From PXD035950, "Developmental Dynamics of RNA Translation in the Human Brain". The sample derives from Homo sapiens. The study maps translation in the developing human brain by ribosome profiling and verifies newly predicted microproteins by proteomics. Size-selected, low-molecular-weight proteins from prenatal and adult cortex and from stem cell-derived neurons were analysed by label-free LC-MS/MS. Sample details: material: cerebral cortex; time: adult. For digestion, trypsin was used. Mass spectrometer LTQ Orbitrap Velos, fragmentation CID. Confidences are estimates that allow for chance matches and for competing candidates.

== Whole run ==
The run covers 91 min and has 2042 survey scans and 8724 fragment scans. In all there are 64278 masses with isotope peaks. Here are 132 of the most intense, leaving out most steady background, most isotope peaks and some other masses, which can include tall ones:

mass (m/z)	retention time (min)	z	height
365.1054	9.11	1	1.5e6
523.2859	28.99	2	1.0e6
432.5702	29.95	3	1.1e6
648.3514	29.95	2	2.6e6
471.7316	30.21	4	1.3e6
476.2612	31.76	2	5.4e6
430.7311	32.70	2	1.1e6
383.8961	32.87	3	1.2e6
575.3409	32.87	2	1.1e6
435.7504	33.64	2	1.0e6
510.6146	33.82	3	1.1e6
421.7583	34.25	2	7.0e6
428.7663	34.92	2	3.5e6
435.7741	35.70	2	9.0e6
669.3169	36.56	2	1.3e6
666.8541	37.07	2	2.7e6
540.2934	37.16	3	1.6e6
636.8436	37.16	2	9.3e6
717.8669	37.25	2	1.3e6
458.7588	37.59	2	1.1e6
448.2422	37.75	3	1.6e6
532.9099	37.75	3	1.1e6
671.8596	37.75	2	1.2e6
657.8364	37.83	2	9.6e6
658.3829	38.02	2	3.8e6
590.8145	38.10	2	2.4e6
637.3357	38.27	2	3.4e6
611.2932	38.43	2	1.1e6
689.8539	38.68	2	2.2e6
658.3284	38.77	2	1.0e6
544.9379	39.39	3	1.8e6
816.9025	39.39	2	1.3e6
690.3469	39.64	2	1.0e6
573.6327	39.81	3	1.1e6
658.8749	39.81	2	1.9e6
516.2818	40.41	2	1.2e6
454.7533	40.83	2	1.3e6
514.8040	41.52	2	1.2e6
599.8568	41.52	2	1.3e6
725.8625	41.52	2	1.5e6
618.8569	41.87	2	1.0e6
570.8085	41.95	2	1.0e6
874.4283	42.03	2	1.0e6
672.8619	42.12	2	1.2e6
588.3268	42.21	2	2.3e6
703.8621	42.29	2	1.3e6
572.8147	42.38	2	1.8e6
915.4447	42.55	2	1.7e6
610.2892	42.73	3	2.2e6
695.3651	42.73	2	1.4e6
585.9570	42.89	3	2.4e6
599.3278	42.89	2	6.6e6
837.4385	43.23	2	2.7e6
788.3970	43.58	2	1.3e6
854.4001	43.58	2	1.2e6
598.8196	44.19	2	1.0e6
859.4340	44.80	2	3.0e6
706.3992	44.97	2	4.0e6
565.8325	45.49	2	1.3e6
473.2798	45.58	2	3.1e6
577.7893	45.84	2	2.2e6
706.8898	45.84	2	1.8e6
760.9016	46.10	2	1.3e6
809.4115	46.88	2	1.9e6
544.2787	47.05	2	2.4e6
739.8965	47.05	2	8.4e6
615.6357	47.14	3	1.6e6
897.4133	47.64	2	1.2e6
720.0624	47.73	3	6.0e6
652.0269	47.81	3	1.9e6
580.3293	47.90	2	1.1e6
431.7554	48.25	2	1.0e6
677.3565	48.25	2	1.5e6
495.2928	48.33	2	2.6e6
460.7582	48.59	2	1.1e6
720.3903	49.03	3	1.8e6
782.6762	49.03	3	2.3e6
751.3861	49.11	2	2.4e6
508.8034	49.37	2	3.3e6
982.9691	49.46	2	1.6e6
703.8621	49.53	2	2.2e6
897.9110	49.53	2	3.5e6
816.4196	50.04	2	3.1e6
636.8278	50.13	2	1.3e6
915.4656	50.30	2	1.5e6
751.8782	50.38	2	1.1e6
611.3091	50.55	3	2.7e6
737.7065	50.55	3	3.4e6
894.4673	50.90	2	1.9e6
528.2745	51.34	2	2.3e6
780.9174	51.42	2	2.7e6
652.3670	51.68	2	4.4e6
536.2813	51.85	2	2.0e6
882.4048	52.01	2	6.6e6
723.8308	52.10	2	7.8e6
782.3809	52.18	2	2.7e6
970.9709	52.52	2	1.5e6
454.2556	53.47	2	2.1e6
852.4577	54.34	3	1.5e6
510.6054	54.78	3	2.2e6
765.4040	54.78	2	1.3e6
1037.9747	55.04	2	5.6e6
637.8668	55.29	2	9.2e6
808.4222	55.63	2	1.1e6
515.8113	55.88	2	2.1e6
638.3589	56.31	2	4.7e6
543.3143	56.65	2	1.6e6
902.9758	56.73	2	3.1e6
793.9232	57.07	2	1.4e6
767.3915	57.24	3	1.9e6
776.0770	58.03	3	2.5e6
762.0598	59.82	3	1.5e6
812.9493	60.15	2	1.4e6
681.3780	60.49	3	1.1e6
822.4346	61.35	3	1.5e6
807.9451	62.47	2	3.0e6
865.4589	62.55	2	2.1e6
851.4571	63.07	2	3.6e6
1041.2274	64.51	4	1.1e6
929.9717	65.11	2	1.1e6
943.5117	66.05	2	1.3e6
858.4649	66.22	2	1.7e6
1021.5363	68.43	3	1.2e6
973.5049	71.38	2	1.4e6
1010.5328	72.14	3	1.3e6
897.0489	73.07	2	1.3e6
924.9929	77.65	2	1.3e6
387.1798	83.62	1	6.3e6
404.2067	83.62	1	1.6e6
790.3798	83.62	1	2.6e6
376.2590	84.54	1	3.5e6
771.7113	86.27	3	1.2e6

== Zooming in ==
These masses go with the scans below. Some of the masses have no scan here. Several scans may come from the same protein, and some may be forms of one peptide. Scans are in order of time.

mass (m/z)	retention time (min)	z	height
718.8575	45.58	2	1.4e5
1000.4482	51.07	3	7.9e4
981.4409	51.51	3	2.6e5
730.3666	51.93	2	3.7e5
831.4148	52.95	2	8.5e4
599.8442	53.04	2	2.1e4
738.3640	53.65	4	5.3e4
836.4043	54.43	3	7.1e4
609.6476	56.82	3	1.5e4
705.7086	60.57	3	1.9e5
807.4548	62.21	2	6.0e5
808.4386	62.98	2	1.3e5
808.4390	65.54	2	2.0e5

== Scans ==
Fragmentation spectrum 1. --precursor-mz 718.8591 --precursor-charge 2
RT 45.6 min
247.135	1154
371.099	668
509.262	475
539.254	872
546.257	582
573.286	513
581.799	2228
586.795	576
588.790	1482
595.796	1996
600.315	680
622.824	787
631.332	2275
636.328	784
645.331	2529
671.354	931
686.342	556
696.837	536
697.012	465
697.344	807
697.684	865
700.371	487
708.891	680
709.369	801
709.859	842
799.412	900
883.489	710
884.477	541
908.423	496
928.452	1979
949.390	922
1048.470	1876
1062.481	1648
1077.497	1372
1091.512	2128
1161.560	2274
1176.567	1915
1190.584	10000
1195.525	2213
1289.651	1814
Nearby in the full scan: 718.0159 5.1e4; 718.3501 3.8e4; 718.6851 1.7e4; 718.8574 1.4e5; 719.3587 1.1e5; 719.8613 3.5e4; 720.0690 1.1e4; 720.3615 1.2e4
ID: IKWGDAGAEYVVE
Match probability: 0.99
Source protein: Glyceraldehyde-3-phosphate dehydrogenase (GAPDH, P04406)
Assigned peaks: 1190.584: b11, 645.331: b12^2, 1195.525: y11, 1091.512: b10, 595.796: b11^2, 928.452: b9, 1289.651: b12, 671.354: b6, 799.412: b8, 709.859: prec-H2O^2, 636.328: b12-H2O^2, 600.315: b5, 546.257: b10^2, 586.795: b11-H2O^2, 509.262: y4

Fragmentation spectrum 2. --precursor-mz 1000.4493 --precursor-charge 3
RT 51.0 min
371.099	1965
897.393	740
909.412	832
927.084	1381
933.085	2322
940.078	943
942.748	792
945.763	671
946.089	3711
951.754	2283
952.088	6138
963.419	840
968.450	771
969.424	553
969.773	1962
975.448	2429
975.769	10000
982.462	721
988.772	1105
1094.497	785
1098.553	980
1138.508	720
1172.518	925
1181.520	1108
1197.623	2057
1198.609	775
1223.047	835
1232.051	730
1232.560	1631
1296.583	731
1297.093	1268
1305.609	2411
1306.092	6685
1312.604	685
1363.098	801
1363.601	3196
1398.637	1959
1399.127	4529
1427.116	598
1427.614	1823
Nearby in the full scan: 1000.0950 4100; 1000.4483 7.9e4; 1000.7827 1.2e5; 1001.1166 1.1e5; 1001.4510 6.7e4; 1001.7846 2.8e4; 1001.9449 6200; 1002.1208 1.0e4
ID: GILGYTEHQVVSSDFNSDTHSSTFDAGAG
Match probability: 0.90
Source protein: Glyceraldehyde-3-phosphate dehydrogenase (GAPDH, P04406)
Assigned peaks: 1399.127: b26^2 13C, 975.448: b18^2, 1197.623: b11, 1398.637: b26^2, 1427.614: b27^2 13C, 1232.560: b23^2 13C, 1297.093: b24-NH3^2, 1181.520: b22^2, 1098.553: b10, 1172.518: b22-H2O^2, 1223.047: b23-H2O^2, 909.412: b17-NH3^2, 1363.098: b25^2, 1094.497: b20^2, 1296.583: b24-H2O^2, 1232.051: b23^2, 982.462: b9-NH3, 1427.116: b27^2

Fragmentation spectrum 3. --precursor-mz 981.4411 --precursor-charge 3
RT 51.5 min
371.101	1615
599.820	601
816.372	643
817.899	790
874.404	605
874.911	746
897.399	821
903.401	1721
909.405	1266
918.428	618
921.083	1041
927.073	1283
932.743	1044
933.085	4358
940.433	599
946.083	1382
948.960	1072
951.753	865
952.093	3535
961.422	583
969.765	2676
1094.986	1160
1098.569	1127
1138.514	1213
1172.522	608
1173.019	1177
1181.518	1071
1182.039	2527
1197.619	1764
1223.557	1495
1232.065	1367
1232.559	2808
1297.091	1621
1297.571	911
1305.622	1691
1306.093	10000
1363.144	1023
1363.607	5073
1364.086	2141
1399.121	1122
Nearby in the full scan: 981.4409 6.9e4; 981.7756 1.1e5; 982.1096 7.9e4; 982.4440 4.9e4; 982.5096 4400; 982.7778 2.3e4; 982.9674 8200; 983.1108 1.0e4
Compared with scan 2, this peptide measures about 57.02 Da lighter. Recurring here: scan 2's b10, b11, b22^2 and b23^2.
ID: GILGYTEHQVVSSDFNSDTHSSTFDAGA
Match probability: 0.55
Source protein: Glyceraldehyde-3-phosphate dehydrogenase (GAPDH, P04406), if the peptide is right
Assigned peaks: 1232.559: b23^2 13C, 1197.619: b11, 1297.091: b24-NH3^2, 1223.557: b23-NH3^2, 1232.065: b23^2, 909.405: b17-NH3^2, 1173.019: b22-NH3^2, 1098.569: b10, 1181.518: b22^2, 874.911: b16^2 13C, 1172.522: b22-H2O^2, 874.404: b16^2

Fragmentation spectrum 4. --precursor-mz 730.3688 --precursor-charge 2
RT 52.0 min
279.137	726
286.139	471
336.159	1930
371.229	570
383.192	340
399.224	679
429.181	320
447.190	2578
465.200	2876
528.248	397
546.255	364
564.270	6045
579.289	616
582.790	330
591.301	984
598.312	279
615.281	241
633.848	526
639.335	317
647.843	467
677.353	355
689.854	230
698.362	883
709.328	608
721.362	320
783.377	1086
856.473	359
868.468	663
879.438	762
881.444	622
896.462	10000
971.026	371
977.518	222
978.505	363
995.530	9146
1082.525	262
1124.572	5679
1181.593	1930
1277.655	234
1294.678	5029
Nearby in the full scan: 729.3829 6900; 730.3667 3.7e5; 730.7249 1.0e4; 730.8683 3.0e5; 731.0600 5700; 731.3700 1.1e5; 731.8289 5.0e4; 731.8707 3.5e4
ID: VIHDNFGIVEGLM[Oxidation]
Match probability: 0.99
Source protein: Glyceraldehyde-3-phosphate dehydrogenase (GAPDH, P04406)
Assigned peaks: 896.462: b8, 995.530: b9, 564.270: y5, 1124.572: b10, 1294.678: b12, 465.200: y4, 447.190: y4-H2O, 336.159: y3, 1181.593: b11, 783.377: b7, 591.301: b11^2, 698.362: prec-CH4SO^2, 879.438: b8-NH3, 279.137: y2, 399.224: internal-GIVE, 868.468: a8, 881.444: y8, 579.289: b5, 709.328: b6-NH3, 286.139: internal-VEG, 647.843: b12^2, 546.255: y5-H2O, 978.505: b9-NH3, 677.353: y6, 582.790: b11-NH3^2, 721.362: prec-H2O^2, 639.335: b12-NH3^2, 615.281: y11-H2O^2, 1277.655: b12-NH3, 977.518: b9-H2O

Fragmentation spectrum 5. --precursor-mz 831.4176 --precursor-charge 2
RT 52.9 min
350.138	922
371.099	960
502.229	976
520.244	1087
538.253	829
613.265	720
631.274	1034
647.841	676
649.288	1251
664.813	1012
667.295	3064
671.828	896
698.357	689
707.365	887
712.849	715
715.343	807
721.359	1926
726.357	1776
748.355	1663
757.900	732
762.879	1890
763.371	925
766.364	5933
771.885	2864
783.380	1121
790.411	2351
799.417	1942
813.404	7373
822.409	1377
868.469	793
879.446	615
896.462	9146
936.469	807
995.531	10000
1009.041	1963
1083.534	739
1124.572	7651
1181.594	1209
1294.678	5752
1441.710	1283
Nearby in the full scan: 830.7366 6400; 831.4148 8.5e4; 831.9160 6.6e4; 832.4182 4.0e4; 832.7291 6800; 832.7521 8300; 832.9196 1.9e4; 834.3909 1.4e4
Against scan 4, the neutral mass is about 202.10 Da heavier. Recurring here: that scan's b7, b8, b9, b10, b11, b12 and b12^2. Shifted by that mass: scan 4's y3 to 538.253 (y5 here), y4 to 667.295 (y6 here), y5 to 766.364 (y7 here), y6 to 879.446 (y8 here), y8 to 1083.534 (y10 here).
ID: VIHDNFGIVEGLM[Oxidation]TT
Match probability: 0.99
Source protein: Glyceraldehyde-3-phosphate dehydrogenase (GAPDH, P04406)
Assigned peaks: 995.531: b9, 896.462: b8, 1124.572: b10, 766.364: y7, 1294.678: b12, 667.295: y6, 771.885: b14^2, 799.417: prec-CH4SO^2, 721.359: b13^2, 762.879: b14-H2O^2, 726.357: b6, 748.355: y7-H2O, 822.409: prec-H2O^2, 1441.710: b13, 649.288: y6-H2O, 1181.594: b11, 783.380: b7, 520.244: y5-H2O, 763.371: b14-NH3^2, 350.138: y3-H2O, 538.253: y5, 936.469: y9, 868.469: a8, 1083.534: y10, 712.849: b13-NH3^2, 698.357: a6, 647.841: b12^2, 879.446: y8

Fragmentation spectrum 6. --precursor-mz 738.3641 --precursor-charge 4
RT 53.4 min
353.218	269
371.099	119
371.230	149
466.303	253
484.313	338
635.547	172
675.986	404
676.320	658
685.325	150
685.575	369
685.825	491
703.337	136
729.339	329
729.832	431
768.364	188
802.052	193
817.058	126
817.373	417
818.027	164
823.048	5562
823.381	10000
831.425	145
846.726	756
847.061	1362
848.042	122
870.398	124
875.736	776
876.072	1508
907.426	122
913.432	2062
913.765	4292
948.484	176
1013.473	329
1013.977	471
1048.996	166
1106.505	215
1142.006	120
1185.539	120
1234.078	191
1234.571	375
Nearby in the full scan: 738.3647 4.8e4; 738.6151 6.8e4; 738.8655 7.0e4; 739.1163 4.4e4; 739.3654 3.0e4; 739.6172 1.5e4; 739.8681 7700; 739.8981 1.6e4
ID: VIISAPSADAPM[Oxidation]FVMGVN[Deamidated]HEKYDNSLK
Match probability: 0.35
Not ruled out: VIISAPSADAPM[Oxidation]FVMGVNHEKYDN[Deamidated]SLK [0.35]
Source protein: Glyceraldehyde-3-phosphate dehydrogenase (GAPDH, P04406), if the peptide is right
Assigned peaks, taking the likeliest candidate: 823.381: y22^3 13C, 823.048: y22^3, 913.765: y25^3 13C, 913.432: y25^3, 876.072: y24^3 13C, 847.061: y23^3 13C, 875.736: y24^3, 846.726: y23^3, 676.320: y17^3 13C, 685.825: y25^4 13C2, 1013.977: y17^2 13C, 675.986: y17^3, 1234.571: y22^2 13C, 685.575: y25^4 13C, 484.313: b5, 1013.473: y17^2, 466.303: b5-H2O, 1106.505: y19^2, 1234.078: y22^2, 768.364: y13^2, 1048.996: y18^2, 685.325: y25^4, 1185.539: y21^2

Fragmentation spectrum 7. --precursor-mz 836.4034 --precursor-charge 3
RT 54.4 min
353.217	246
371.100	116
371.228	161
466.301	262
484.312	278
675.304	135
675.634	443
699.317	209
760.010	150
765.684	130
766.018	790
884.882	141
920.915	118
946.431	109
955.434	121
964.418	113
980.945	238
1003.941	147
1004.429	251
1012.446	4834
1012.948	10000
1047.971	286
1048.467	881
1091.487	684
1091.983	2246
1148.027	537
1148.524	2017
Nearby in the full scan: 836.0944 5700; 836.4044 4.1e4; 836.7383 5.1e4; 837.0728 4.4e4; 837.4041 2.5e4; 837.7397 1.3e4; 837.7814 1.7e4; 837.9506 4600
ID: VIISAPSADAPMFVM[Oxidation]GVNHEKYD
Match probability: 0.35
Not ruled out: VIISAPSADAPM[Oxidation]FVMGVNHEKYD [0.25]
Source protein: Glyceraldehyde-3-phosphate dehydrogenase (GAPDH, P04406), if the peptide is right
Assigned peaks, taking the likeliest candidate: 1012.948: y18^2 13C, 1012.446: y18^2, 1091.487: y20^2, 1148.027: y21^2, 1047.971: y19^2, 484.312: b5, 466.301: b5-H2O, 1003.941: y18-NH3^2, 884.882: y15^2, 765.684: y21^3

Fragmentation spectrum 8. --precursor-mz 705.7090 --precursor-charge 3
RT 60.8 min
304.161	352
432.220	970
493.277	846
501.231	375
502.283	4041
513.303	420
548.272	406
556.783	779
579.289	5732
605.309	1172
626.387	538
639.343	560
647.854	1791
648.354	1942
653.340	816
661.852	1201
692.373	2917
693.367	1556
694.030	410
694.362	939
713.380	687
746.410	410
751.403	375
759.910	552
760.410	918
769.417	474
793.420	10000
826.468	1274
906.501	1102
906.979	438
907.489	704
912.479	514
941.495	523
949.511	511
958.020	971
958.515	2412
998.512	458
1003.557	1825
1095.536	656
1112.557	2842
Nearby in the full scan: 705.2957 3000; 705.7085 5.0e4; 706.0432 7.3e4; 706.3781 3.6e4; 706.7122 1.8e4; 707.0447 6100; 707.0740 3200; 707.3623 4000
ID: AEN[Deamidated]GKLVIN[Deamidated]GNPITIFQER
Match probability: 0.99
Source protein: Glyceraldehyde-3-phosphate dehydrogenase (GAPDH, P04406)
Assigned peaks: 793.420: y6, 579.289: y4, 502.283: y8^2, 692.373: y5, 1112.557: b11, 1003.557: y8, 826.468: b8, 661.852: b13^2, 605.309: b12^2, 906.501: y7, 958.020: y17^2, 432.220: y3, 760.410: b15-NH3^2, 493.277: y8-H2O^2, 653.340: b13-NH3^2, 556.783: b11^2, 713.380: b7, 1095.536: b11-NH3, 759.910: b15-H2O^2, 941.495: b9, 949.511: y17-NH3^2, 998.512: b10, 548.272: b11-NH3^2, 501.231: b5, 751.403: y13^2, 304.161: y2

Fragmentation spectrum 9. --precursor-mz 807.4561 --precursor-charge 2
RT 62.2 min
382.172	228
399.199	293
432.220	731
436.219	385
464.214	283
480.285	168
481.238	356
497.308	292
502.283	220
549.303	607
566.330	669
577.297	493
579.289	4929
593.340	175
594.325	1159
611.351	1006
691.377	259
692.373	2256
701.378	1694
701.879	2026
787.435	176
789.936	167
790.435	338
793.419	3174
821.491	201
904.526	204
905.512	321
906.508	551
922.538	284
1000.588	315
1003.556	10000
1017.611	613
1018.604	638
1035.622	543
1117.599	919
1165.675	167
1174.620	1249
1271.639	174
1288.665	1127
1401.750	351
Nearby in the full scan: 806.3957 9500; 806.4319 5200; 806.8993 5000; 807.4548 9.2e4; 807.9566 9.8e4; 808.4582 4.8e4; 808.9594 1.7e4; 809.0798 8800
Relative to scan 8, the neutral mass is about 501.21 Da lighter. The peaks in common include that scan's y3, y4, y5, y6, y7, y8 and y8^2. Moved by the same mass: scan 8's b10 to 497.308 (b5 here), b11 to 611.351 (b6 here).
ID: LVINGNPITIFQER
Match probability: 0.99
Source protein: Glyceraldehyde-3-phosphate dehydrogenase (GAPDH, P04406)
Assigned peaks: 1003.556: y8, 579.289: y4, 793.419: y6, 692.373: y5, 701.879: y12^2 13C, 701.378: y12^2, 1174.620: y10, 594.325: b6-NH3, 1288.665: y11, 611.351: b6, 1117.599: y9, 432.220: y3, 1017.611: b10-H2O, 906.508: y7, 1035.622: b10, 1401.750: y12, 905.512: b9-NH3, 399.199: internal-INGN, 497.308: b5, 922.538: b9, 691.377: b7-NH3, 502.283: y8^2, 904.526: b9-H2O, 821.491: b8, 593.340: b6-H2O, 1271.639: y11-NH3, 480.285: b5-NH3

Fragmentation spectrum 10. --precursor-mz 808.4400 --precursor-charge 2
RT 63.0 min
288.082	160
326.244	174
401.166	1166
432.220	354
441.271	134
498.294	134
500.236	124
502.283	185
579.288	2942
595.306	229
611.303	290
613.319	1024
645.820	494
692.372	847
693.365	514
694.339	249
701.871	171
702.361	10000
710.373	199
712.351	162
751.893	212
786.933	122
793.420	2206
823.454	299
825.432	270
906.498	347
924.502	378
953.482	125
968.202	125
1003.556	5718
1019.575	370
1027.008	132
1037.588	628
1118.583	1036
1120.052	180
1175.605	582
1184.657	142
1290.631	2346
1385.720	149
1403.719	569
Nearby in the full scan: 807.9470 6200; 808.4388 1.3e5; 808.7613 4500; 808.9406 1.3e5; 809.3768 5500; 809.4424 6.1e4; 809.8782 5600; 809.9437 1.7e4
Against scan 9, the neutral mass is about 1.97 Da heavier. Recurring here: that scan's y3, y4, y5, y6, y7, y8 and y8^2. Moved by the same mass: scan 9's b6 to 613.319, b8 to 823.454, b9 to 924.502, b10 to 1037.588, y11 to 1290.631.
ID: LVIN[Deamidated]GN[Deamidated]PITIFQER
Match probability: 0.99
Source protein: Glyceraldehyde-3-phosphate dehydrogenase (GAPDH, P04406)
Assigned peaks: 702.361: y12^2, 1003.556: y8, 579.288: y4, 1290.631: y11, 793.420: y6, 401.166: internal-IN[Deamidated]GN[Deamidated], 1118.583: y9, 613.319: b6, 692.372: y5, 1037.588: b10, 1175.605: y10, 1403.719: y12, 645.820: y11^2, 924.502: b9, 1019.575: b10-H2O, 432.220: y3, 906.498: y7, 823.454: b8, 595.306: b6-H2O, 751.893: y13^2, 710.373: b7, 502.283: y8^2, 326.244: b3, 288.082: internal-N[Deamidated]GN[Deamidated], 1184.657: b11, 441.271: b4, 498.294: b5

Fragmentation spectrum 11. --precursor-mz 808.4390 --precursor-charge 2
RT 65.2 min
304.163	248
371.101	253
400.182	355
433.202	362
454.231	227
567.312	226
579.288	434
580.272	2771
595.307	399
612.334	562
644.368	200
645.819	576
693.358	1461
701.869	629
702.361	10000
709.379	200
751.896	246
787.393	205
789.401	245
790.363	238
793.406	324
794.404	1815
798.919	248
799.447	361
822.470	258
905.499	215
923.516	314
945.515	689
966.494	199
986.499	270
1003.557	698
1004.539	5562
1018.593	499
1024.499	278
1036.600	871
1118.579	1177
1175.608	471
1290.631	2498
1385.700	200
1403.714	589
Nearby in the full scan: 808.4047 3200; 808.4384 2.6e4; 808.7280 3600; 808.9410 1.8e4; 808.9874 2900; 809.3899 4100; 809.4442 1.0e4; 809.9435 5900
Same precursor as scan 10, but 2 min later. A modification may sit on another residue here, which would move the fragments between the two sites. Recurring here: that scan's y9, y10, y11, y11^2, y12, y12^2 and y13^2.
ID: LVIN[Deamidated]GNPITIFQ[Deamidated]ER
Match probability: 0.99
Source protein: Glyceraldehyde-3-phosphate dehydrogenase (GAPDH, P04406)
Assigned peaks: 702.361: y12^2, 1004.539: y8, 580.272: y4, 1290.631: y11, 794.404: y6, 693.358: y5, 1118.579: y9, 1036.600: b10, 1403.714: y12, 645.819: y11^2, 612.334: b6, 1018.593: b10-H2O, 1175.608: y10, 595.307: b6-NH3, 433.202: y3, 400.182: internal-IN[Deamidated]GN, 923.516: b9, 822.470: b8, 304.163: y2, 751.896: y13^2, 905.499: b9-H2O, 1385.700: y12-H2O

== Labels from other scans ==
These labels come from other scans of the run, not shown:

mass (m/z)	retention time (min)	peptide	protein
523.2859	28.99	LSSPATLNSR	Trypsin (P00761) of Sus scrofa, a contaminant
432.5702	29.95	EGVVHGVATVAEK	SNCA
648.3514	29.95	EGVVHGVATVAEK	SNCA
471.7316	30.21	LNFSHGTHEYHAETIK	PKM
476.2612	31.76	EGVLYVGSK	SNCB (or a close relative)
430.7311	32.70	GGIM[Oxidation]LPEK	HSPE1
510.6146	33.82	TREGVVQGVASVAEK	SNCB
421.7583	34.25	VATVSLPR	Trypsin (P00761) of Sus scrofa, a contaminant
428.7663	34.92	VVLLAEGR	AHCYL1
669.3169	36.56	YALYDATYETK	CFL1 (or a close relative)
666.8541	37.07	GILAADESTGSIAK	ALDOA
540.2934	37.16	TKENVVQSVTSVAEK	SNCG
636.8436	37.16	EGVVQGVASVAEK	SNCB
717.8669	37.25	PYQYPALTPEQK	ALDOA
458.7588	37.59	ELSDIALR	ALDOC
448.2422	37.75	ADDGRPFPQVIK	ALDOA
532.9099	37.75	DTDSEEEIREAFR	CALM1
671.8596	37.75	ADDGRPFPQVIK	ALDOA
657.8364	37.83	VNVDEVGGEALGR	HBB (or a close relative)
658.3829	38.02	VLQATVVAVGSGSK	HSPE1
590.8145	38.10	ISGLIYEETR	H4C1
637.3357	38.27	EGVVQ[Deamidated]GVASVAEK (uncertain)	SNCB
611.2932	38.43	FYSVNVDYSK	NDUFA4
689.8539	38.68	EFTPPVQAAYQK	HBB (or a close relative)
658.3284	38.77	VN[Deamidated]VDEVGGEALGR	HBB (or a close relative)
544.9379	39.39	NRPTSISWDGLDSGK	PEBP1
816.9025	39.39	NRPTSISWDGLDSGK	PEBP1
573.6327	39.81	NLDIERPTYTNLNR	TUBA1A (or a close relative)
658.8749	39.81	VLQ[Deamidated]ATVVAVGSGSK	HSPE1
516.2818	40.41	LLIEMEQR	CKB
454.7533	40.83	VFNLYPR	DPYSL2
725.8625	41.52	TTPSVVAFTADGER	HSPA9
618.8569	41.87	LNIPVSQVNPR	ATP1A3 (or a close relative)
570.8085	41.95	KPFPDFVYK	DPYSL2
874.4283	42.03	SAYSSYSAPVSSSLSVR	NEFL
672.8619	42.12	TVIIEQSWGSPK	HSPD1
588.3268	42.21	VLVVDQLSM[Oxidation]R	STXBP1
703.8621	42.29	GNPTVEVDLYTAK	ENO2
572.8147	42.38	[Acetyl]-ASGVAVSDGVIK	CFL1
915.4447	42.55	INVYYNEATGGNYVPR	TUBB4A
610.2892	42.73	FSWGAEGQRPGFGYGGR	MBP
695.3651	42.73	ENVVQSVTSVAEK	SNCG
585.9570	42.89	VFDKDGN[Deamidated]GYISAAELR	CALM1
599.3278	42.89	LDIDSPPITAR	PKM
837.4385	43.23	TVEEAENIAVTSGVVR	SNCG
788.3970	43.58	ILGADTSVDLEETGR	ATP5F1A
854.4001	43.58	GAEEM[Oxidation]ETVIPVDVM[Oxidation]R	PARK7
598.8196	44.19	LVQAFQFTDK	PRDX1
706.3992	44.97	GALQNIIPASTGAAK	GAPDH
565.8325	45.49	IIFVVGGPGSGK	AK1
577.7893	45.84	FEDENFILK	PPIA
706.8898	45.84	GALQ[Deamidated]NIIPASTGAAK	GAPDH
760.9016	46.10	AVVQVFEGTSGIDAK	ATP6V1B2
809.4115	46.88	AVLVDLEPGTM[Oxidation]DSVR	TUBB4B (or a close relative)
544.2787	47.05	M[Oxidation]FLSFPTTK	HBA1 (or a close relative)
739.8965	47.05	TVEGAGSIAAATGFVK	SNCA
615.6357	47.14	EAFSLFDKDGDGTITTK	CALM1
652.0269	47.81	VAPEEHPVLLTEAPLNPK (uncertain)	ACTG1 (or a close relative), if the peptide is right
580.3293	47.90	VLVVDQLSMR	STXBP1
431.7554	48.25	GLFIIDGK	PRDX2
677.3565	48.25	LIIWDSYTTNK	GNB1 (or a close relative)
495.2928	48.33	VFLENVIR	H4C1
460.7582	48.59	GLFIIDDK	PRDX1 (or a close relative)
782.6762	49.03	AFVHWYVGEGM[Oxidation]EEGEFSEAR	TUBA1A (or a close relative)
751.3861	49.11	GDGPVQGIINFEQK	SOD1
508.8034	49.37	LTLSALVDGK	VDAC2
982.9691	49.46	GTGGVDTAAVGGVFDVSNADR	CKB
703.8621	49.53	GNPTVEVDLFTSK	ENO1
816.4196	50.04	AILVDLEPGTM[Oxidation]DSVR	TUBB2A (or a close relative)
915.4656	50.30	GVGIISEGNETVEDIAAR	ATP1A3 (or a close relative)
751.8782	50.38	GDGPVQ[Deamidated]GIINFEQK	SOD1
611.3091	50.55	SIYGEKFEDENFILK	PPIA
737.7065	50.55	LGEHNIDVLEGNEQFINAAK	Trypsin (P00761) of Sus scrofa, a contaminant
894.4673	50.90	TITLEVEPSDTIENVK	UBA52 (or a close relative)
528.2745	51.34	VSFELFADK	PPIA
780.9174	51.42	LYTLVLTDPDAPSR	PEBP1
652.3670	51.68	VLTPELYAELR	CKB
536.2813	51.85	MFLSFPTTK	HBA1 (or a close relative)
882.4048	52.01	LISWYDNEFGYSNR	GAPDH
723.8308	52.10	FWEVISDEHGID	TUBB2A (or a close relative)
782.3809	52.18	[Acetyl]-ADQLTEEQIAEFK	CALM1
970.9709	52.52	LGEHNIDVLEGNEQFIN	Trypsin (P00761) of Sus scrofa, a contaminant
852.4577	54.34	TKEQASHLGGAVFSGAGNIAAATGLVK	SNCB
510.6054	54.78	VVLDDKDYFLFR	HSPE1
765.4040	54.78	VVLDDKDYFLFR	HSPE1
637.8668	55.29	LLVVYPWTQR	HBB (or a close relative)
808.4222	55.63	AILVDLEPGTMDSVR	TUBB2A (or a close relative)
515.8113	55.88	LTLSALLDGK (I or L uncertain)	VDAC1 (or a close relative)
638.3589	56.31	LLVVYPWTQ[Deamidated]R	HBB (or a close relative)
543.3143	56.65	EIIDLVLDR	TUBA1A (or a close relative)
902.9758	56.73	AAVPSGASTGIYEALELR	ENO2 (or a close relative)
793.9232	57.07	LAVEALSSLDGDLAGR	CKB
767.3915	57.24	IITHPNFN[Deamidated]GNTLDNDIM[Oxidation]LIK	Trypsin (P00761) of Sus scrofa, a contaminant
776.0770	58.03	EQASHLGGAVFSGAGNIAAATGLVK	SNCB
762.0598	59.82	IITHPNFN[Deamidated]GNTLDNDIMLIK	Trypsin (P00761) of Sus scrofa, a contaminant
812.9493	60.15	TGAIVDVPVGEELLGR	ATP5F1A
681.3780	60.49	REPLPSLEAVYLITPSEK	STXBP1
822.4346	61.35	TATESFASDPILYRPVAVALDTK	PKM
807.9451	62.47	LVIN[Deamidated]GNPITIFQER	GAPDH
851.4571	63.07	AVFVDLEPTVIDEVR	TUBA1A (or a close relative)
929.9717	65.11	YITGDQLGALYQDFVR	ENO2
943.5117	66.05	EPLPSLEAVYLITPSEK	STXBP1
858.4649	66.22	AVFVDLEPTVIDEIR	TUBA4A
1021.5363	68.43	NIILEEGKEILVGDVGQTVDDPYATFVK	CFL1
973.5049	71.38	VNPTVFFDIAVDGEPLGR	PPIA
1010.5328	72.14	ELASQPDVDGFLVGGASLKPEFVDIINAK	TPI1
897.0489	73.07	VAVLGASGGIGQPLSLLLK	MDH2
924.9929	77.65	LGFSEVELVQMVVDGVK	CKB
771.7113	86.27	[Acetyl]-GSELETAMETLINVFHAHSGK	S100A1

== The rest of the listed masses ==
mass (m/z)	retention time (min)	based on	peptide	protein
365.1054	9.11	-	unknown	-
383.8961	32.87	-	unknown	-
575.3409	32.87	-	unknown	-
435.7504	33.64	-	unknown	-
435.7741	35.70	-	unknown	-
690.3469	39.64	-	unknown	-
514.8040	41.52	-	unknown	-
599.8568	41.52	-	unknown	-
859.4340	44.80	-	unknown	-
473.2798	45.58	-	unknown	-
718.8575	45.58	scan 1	IKWGDAGAEYVVE	GAPDH
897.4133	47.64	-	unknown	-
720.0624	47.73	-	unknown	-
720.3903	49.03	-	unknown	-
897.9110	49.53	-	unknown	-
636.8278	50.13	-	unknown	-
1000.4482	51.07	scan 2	GILGYTEHQVVSSDFNSDTHSSTFDAGAG	GAPDH
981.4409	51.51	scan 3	GILGYTEHQVVSSDFNSDTHSSTFDAGA (uncertain)	GAPDH, if the peptide is right
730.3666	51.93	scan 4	VIHDNFGIVEGLM[Oxidation]	GAPDH
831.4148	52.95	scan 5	VIHDNFGIVEGLM[Oxidation]TT	GAPDH
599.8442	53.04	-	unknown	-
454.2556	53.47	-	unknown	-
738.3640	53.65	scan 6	VIISAPSADAPM[Oxidation]FVMGVN[Deamidated]HEKYDNSLK (only a guess)	GAPDH, if the peptide is right
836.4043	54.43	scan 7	VIISAPSADAPMFVM[Oxidation]GVNHEKYD (only a guess)	GAPDH, if the peptide is right
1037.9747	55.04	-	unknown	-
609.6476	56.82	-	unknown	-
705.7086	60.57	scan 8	AEN[Deamidated]GKLVIN[Deamidated]GNPITIFQER	GAPDH
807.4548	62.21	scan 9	LVINGNPITIFQER	GAPDH
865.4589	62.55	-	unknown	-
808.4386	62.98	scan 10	LVIN[Deamidated]GN[Deamidated]PITIFQER	GAPDH
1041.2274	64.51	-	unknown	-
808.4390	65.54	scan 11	LVIN[Deamidated]GNPITIFQ[Deamidated]ER	GAPDH
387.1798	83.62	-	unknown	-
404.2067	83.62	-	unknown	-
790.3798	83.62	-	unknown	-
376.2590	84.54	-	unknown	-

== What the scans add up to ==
- Scans 1, 2, 4, 5, 8, 9, 10 and 11: 6 peptides of Glyceraldehyde-3-phosphate dehydrogenase (GAPDH, P04406). These scans cover residues 62-80, 85-97, 163-177 and 272-300 of its 335 residues. Scans 3, 6 and 7 may belong here too.